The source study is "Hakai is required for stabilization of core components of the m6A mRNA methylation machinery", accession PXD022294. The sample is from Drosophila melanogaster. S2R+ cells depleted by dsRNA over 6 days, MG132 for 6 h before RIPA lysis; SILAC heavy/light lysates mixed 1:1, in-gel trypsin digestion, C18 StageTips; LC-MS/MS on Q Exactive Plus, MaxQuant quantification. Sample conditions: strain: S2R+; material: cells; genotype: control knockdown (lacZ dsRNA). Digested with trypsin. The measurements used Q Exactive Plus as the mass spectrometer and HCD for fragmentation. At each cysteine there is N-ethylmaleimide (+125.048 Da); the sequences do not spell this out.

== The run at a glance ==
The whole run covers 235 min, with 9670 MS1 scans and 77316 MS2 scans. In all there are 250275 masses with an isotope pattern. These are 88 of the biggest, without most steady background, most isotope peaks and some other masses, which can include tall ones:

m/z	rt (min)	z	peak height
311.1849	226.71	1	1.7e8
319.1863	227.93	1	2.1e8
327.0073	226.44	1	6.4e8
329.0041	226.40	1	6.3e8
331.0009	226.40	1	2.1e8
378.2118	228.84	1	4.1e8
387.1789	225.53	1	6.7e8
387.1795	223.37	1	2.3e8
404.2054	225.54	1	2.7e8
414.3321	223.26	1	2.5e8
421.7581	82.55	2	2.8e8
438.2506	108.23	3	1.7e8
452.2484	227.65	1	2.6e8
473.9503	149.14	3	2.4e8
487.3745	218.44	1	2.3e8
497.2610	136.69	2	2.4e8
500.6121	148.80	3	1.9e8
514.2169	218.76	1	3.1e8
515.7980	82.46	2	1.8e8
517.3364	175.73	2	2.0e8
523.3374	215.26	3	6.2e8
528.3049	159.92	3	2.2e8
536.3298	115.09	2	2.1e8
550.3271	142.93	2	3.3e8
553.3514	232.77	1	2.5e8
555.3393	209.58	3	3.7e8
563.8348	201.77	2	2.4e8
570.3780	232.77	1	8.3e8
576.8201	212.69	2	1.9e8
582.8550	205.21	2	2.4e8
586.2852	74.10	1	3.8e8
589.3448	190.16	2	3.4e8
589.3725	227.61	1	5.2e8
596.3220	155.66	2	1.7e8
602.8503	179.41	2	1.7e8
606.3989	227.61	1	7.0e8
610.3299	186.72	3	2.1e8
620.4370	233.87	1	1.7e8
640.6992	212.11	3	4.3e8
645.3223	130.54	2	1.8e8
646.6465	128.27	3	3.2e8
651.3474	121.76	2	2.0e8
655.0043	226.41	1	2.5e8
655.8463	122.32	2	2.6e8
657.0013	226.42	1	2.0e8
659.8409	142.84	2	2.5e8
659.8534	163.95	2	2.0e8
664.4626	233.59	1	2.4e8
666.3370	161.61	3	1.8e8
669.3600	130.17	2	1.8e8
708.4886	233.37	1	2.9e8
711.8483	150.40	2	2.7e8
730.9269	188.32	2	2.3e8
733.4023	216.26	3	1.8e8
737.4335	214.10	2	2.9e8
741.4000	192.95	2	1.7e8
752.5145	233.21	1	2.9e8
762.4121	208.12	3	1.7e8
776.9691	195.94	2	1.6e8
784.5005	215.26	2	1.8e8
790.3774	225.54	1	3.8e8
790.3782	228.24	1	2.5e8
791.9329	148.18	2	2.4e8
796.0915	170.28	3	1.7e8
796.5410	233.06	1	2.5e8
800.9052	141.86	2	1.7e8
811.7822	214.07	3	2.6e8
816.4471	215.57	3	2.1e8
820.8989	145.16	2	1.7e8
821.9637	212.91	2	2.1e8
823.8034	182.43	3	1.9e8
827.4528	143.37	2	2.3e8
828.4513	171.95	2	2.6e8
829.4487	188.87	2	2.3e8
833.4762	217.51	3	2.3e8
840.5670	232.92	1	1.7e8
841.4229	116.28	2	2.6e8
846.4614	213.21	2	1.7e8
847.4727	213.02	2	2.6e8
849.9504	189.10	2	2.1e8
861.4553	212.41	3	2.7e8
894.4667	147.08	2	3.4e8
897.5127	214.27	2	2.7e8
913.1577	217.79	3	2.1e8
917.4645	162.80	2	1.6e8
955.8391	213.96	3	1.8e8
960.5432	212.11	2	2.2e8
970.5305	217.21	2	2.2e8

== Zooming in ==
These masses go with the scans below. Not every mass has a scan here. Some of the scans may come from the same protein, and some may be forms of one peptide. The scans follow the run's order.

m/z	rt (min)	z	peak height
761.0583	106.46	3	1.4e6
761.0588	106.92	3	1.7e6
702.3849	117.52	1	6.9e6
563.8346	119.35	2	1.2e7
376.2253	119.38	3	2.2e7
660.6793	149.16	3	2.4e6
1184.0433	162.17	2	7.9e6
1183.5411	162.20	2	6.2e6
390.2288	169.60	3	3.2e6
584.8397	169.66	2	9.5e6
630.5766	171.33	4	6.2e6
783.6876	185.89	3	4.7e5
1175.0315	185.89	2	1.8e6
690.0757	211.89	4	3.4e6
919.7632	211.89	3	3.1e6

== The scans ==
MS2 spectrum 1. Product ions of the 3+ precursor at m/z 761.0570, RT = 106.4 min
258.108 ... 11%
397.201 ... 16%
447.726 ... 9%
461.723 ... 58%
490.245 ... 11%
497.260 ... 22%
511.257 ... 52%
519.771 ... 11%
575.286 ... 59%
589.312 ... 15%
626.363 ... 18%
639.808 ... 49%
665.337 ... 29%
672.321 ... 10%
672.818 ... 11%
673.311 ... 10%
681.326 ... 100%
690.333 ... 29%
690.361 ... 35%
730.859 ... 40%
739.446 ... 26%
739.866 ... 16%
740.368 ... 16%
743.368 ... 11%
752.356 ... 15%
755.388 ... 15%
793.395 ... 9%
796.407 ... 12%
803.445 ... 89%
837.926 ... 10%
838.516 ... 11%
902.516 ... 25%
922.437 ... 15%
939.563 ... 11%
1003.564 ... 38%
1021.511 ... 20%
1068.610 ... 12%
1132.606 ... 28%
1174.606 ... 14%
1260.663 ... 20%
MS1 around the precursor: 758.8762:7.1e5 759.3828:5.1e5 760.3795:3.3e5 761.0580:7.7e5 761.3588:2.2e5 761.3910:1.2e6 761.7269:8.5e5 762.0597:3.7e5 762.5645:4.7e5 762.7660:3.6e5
Annotation:
258.108  internal-QE
397.201  b6++
461.723  b7++
490.245  y4
511.257  b8++
575.286  b9++
589.312  y5
626.363  y6-CH4SO
639.808  b10++
665.337  b5
681.326  b11-H2O++
690.333  b11++
690.361  y6
730.859  b12-H2O++
739.446  y7-CH4SO
739.866  b12++
740.368  b12++ isotope
755.388  prec-NH3+++
793.395  b6
796.407  b13++
803.445  y7
837.926  b14-H2O++
838.516  y8-CH4SO
902.516  y8
922.437  b7
939.563  y9-CH4SO
1003.564  y9
1021.511  b8
1068.610  y10-CH4SO
1132.606  y10
1260.663  y11
Call: EREIHQEVQETVITVM[Oxidation]APR (confident, 99%)
Source protein: SD02803p (fmt, Q95R81)

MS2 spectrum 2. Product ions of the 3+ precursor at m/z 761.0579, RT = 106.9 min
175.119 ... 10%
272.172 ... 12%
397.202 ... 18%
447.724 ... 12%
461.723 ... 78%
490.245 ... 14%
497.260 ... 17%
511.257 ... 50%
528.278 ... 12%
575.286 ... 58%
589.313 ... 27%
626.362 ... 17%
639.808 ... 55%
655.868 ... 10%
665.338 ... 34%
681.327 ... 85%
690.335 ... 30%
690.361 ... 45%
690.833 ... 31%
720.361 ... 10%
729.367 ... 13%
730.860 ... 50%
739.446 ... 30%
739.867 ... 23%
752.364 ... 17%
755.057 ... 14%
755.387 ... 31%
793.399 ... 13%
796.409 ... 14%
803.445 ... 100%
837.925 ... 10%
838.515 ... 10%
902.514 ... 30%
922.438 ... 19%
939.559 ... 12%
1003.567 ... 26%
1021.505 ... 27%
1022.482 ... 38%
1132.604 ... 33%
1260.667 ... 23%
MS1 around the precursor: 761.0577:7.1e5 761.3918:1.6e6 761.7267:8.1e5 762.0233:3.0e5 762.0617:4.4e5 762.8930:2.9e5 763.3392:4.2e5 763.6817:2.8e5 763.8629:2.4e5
Same precursor as scan 1 and at about the same time. Recurring here: scan 1's y4, y5, y6, y7, y8, y9, y10 and y11.
Annotation:
175.119  y1
272.172  y2
397.202  b6++
461.723  b7++
490.245  y4
511.257  b8++
528.278  b4
575.286  b9++
589.313  y5
626.362  y6-CH4SO
639.808  b10++
665.338  b5
681.327  b11-H2O++
690.335  b11++
690.361  y6
690.833  b11++ isotope
730.860  b12-H2O++
739.446  y7-CH4SO
739.867  b12++
755.057  prec-H2O+++
755.387  prec-NH3+++
793.399  b6
796.409  b13++
803.445  y7
837.925  b14-H2O++
838.515  y8-CH4SO
902.514  y8
922.438  b7
939.559  y9-CH4SO
1003.567  y9
1021.505  b8
1132.604  y10
1260.667  y11
Call: EREIHQEVQETVITVM[Oxidation]APR (confident, 99%)
Source protein: SD02803p (fmt, Q95R81)

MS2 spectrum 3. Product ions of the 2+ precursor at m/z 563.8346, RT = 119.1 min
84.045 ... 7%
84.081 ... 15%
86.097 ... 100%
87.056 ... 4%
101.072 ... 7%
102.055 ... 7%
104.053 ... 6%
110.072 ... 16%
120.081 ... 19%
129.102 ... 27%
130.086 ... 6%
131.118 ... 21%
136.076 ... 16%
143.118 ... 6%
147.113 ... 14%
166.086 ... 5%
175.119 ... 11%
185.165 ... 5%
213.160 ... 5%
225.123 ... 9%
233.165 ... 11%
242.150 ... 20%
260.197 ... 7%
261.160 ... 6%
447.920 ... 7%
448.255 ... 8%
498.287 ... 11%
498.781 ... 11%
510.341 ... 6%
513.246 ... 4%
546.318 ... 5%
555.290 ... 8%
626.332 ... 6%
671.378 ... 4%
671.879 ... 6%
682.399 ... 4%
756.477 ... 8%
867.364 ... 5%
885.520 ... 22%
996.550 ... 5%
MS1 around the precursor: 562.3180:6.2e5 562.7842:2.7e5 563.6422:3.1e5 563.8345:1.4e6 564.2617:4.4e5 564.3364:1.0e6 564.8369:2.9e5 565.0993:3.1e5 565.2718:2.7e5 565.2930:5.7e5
Annotation:
84.045  E-H2O immonium
84.081  K-NH3 immonium
86.097  L/I immonium
101.072  Q immonium
102.055  E immonium
110.072  H immonium
120.081  F immonium
129.102  y1-H2O
130.086  y1-NH3
147.113  y1
225.123  b2-NH3
242.150  b2
260.197  y2
498.287  y8-H2O++
498.781  y8-NH3++
510.341  y4
513.246  internal-EFVH
756.477  y6
885.520  y7
996.550  y8-NH3
Call: LQEFVHILK (confident, 99%)
Source protein: SD02803p (fmt, Q95R81)

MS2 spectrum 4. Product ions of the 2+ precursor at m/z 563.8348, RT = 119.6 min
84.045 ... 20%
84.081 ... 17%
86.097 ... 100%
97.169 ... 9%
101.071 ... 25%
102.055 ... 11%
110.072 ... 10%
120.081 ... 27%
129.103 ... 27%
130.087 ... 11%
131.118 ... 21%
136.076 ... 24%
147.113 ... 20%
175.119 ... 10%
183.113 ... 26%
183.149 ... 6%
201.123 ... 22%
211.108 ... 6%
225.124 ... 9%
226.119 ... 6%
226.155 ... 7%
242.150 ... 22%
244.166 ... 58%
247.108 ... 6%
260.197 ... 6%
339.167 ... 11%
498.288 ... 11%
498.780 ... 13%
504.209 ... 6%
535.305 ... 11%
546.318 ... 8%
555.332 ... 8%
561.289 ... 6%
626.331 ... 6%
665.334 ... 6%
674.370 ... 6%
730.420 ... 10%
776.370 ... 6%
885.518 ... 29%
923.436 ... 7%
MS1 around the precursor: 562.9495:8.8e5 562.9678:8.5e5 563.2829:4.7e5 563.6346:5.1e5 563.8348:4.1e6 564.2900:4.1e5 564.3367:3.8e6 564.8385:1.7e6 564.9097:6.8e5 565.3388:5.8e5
Same precursor as scan 3 and at about the same time. Shared peaks include scan 3's b2, y1, y2 and y7.
Annotation:
84.045  E-H2O immonium
84.081  K-NH3 immonium
86.097  L/I immonium
101.071  Q immonium
102.055  E immonium
110.072  H immonium
120.081  F immonium
129.103  y1-H2O
130.087  y1-NH3
147.113  y1
225.124  b2-NH3
242.150  b2
260.197  y2
498.288  y8-H2O++
498.780  y8-NH3++
555.332  prec-NH3++
885.518  y7
Call: LQEFVHILK (probable, 90%)
Source protein: SD02803p (fmt, Q95R81)

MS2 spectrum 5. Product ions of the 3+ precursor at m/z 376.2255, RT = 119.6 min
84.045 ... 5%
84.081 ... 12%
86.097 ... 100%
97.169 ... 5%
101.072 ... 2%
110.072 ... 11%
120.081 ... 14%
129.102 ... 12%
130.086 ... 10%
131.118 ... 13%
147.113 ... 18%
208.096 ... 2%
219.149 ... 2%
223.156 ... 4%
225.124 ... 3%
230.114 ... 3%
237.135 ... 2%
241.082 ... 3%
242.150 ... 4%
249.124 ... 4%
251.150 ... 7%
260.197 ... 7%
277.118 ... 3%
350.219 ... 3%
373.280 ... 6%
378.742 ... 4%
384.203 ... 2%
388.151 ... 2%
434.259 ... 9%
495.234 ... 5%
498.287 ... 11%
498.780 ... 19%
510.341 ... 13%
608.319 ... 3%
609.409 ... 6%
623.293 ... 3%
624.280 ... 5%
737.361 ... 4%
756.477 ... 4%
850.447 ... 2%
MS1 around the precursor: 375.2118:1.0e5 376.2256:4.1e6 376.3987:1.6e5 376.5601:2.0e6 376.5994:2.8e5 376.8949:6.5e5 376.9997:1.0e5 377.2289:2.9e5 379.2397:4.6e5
Same neutral mass as scan 3, in a different charge state and at about the same time. Shared peaks include that scan's b2, y1, y2, y4 and y6.
Annotation:
84.045  E-H2O immonium
84.081  K-NH3 immonium
86.097  L/I immonium
101.072  Q immonium
110.072  H immonium
120.081  F immonium
129.102  y1-H2O
130.086  y1-NH3
147.113  y1
223.156  internal-HI-CO
225.124  b2-NH3
237.135  internal-VH
242.150  b2
249.124  internal-EF-CO
251.150  internal-HI
260.197  y2
277.118  internal-EF
350.219  internal-VHI
373.280  y3
378.742  y6++
384.203  internal-FVH
434.259  y7-H2O++
498.287  y8-H2O++
498.780  y8-NH3++
510.341  y4
609.409  y5
737.361  b6-NH3
756.477  y6
850.447  b7-NH3
Call: LQEFVHILK (confident, 99%)
Source protein: SD02803p (fmt, Q95R81)

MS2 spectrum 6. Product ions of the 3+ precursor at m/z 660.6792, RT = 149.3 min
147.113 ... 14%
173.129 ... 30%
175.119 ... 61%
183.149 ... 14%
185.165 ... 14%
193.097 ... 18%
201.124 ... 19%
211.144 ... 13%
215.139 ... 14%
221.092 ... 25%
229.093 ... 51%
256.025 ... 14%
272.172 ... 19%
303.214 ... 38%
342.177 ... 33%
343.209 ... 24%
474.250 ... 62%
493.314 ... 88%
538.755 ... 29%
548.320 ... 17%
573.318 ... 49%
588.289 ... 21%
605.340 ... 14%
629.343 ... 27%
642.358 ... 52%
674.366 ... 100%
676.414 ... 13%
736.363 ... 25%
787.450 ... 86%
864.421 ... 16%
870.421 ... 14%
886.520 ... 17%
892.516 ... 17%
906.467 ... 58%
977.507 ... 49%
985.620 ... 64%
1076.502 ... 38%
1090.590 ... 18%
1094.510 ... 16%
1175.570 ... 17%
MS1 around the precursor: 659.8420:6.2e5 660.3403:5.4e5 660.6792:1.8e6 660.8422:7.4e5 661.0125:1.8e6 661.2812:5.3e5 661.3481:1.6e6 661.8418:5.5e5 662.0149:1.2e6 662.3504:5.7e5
Annotation:
173.129  internal-TV-CO
175.119  y1
201.124  internal-TV
215.139  a2
272.172  y2
343.209  y3
474.250  y4
538.755  b9-H2O++
573.318  y5
588.289  b10-H2O++
674.366  y6
736.363  b6
787.450  y7
864.421  b7
886.520  y8
1076.502  b9-H2O
1094.510  b9
1175.570  b10-H2O
Call: EIHQEVQETVITVMAPR (confident, 99%)
Source protein: SD02803p (fmt, Q95R81)

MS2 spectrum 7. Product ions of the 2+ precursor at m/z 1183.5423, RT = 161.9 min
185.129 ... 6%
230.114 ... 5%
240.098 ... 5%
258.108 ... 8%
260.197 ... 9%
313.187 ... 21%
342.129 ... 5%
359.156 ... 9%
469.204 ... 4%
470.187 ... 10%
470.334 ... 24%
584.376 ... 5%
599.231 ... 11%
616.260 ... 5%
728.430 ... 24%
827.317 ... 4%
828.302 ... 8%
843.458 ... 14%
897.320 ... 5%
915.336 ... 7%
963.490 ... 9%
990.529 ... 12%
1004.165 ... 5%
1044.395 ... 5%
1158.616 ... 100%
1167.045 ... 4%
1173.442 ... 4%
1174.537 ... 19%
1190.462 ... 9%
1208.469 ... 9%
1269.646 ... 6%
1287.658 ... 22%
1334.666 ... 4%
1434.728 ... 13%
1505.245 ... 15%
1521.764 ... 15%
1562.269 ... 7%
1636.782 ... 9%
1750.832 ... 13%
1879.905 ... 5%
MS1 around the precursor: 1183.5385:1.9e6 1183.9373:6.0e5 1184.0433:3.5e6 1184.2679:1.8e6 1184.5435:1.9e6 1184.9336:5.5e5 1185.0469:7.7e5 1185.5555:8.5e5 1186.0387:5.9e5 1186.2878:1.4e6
Annotation:
230.114  b2
240.098  internal-EQ-H2O
258.108  internal-EQ
260.197  y2
342.129  b3-NH3
359.156  b3
469.204  b4-H2O
470.187  b4-NH3
470.334  y4
584.376  y5
599.231  b5-NH3
616.260  b5
728.430  y7
827.317  b7-H2O
828.302  b7-NH3
843.458  y8
915.336  b8-NH3
990.529  y9
1158.616  y11
1174.537  prec-H2O++
1190.462  b10-H2O
1208.469  b10
1269.646  y12-H2O
1287.658  y12
1434.728  y13
1521.764  y14
1636.782  y15
1750.832  y16
Call: QTEQENDSFEPAFDGSNPILK (confident, 99%)
Source protein: SD02803p (fmt, Q95R81)

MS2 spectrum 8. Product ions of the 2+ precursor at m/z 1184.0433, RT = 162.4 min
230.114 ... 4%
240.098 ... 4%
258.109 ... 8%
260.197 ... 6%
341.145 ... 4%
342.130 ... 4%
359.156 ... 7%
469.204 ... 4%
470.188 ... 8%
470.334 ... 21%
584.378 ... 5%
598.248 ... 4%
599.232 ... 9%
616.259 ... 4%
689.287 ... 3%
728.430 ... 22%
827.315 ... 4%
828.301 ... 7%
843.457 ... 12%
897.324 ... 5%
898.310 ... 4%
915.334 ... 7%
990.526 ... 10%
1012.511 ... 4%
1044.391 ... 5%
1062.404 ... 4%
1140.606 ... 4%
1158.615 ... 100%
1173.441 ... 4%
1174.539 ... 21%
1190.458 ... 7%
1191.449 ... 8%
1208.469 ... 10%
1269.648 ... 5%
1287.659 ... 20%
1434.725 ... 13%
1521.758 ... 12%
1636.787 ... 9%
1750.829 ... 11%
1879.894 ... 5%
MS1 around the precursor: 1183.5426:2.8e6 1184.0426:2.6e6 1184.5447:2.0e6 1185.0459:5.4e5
Annotation:
230.114  b2
240.098  internal-EQ-H2O
258.109  internal-EQ
260.197  y2
341.145  b3-H2O
342.130  b3-NH3
359.156  b3
469.204  b4-H2O
470.188  b4-NH3
470.334  y4
584.378  y5
598.248  b5-H2O
599.232  b5-NH3
616.259  b5
728.430  y7
827.315  b7-H2O
828.301  b7-NH3
843.457  y8
915.334  b8-NH3
990.526  y9
1062.404  b9-NH3
1140.606  y11-H2O
1158.615  y11
1174.539  prec-H2O++
1190.458  b10-H2O
1191.449  b10-NH3
1208.469  b10
1269.648  y12-H2O
1287.659  y12
1434.725  y13
1521.758  y14
1636.787  y15
1750.829  y16
Call: QTEQENDSFEPAFDGSNPILK via the M+1 peak (confident, 99%)
Source protein: SD02803p (fmt, Q95R81)

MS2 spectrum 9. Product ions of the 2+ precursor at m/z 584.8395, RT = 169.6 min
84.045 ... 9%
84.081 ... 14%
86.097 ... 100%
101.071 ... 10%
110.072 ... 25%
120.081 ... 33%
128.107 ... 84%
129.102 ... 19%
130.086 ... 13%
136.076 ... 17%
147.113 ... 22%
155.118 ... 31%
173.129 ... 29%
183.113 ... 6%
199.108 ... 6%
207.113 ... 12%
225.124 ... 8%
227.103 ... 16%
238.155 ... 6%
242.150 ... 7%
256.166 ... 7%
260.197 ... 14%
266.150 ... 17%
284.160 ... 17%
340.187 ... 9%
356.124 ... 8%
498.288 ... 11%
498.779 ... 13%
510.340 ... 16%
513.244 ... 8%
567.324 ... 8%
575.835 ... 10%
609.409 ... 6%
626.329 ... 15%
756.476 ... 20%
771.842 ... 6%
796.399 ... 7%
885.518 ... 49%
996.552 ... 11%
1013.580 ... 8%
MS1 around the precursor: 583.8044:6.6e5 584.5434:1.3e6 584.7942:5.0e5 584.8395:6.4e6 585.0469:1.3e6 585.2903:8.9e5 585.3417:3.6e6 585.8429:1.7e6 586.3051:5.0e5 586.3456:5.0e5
Relative to scan 4, the neutral mass is about 42.01 Da heavier. The peaks in common include scan 4's y1, y2 and y7. Moved by the same mass: that scan's b2 to 284.160.
Annotation:
84.045  E-H2O immonium
84.081  K-NH3 immonium
86.097  L/I immonium
101.071  Q immonium
110.072  H immonium
120.081  F immonium
128.107  a1
129.102  y1-H2O
130.086  y1-NH3
147.113  y1
256.166  a2
260.197  y2
266.150  b2-H2O
284.160  b2
498.288  y8-H2O++
498.779  y8-NH3++
510.340  y4
513.244  internal-EFVH
575.835  prec-H2O++
609.409  y5
756.476  y6
796.399  b6
885.518  y7
996.552  y8-NH3
1013.580  y8
Call: [Acetyl]-LQEFVHILK (probable, 85%)
Source protein: SD02803p (fmt, Q95R81)

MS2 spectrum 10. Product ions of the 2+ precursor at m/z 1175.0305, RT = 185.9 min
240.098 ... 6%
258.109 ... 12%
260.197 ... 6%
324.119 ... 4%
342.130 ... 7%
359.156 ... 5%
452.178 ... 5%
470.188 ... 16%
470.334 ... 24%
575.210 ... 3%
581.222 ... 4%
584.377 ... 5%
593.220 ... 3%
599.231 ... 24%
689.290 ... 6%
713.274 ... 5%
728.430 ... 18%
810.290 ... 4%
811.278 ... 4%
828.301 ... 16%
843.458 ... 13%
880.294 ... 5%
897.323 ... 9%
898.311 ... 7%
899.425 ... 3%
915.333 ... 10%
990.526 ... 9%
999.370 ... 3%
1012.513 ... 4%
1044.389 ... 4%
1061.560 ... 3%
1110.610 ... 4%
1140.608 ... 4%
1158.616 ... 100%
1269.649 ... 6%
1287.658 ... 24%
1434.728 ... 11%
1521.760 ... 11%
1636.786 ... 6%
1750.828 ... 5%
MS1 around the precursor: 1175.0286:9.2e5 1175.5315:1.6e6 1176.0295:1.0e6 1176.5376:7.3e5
Relative to scan 7, the neutral mass is about 17.02 Da lighter. The peaks in common include scan 7's y8, y9, y11, y12, y13, y14, y15 and y16. Shifted by that mass: scan 7's b3 to 342.130, b5 to 599.231.
Annotation:
240.098  internal-EQ-H2O
258.109  internal-EQ
260.197  y2
324.119  b3-H2O
342.130  b3
359.156  internal-TEQ
452.178  b4-H2O
470.188  b4
470.334  y4
581.222  b5-H2O
584.377  y5
599.231  b5
713.274  b6
728.430  y7
810.290  b7-H2O
811.278  b7-NH3
828.301  b7
843.458  y8
897.323  b8-H2O
898.311  b8-NH3
915.333  b8
990.526  y9
1044.389  b9-H2O
1061.560  y10
1140.608  y11-H2O
1158.616  y11
1269.649  y12-H2O
1287.658  y12
1434.728  y13
1521.760  y14
1636.786  y15
1750.828  y16
Call: [Gln->pyro-Glu]-QTEQENDSFEPAFDGSNPILK (confident, 99%)
Source protein: SD02803p (fmt, Q95R81)

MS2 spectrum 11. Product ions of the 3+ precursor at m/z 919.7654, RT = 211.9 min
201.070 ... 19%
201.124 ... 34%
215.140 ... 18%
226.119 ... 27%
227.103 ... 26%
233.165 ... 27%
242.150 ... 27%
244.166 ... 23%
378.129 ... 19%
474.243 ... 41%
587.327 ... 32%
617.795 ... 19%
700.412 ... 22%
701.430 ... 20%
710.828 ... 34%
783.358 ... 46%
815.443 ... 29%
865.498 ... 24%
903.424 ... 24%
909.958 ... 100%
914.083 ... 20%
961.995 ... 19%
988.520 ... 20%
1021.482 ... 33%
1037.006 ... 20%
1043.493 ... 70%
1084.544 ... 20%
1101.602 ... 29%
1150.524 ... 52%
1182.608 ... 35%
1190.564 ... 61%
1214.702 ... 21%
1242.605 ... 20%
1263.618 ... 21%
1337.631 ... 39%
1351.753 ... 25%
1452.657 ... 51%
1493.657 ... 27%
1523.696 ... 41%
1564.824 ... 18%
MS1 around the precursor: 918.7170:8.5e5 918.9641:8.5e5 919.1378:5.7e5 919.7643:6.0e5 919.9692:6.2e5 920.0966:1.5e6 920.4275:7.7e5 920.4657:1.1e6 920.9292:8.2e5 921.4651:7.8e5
Annotation:
226.119  internal-PQ
474.243  y4
587.327  y5
617.795  b11++
700.412  y6
710.828  b13++
815.443  y7
914.083  prec-NH3+++
1037.006  y17++
1043.493  y8
1190.564  y9
1337.631  y10
1452.657  y11
1523.696  y12
Call: NPQETDKHANVADFFCDLINQGR (confident, 99%)
Source protein: SD02803p (fmt, Q95R81)

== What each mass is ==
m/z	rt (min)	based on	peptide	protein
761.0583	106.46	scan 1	EREIHQEVQETVITVM[Oxidation]APR	fmt
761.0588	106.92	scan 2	EREIHQEVQETVITVM[Oxidation]APR	fmt
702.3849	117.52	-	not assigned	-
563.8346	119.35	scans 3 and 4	LQEFVHILK	fmt
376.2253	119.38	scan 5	LQEFVHILK	fmt
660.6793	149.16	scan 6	EIHQEVQETVITVMAPR	fmt
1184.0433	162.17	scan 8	QTEQENDSFEPAFDGSNPILK via the M+1 peak	fmt
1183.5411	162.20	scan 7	QTEQENDSFEPAFDGSNPILK	fmt
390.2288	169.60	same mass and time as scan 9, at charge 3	[Acetyl]-LQEFVHILK	fmt
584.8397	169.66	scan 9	[Acetyl]-LQEFVHILK	fmt
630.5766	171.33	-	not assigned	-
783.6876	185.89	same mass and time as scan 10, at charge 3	[Gln->pyro-Glu]-QTEQENDSFEPAFDGSNPILK	fmt
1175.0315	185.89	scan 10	[Gln->pyro-Glu]-QTEQENDSFEPAFDGSNPILK	fmt
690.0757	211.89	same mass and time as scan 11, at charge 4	NPQETDKHANVADFFCDLINQGR	fmt
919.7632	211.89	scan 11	NPQETDKHANVADFFCDLINQGR	fmt

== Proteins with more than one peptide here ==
- Scans 1, 2, 3, 4, 5, 6, 7, 8, 9, 10 and 11: 5 peptides of SD02803p (fmt, Q95R81). These scans cover residues 212-234, 238-258 and 315-342 of its 987 residues.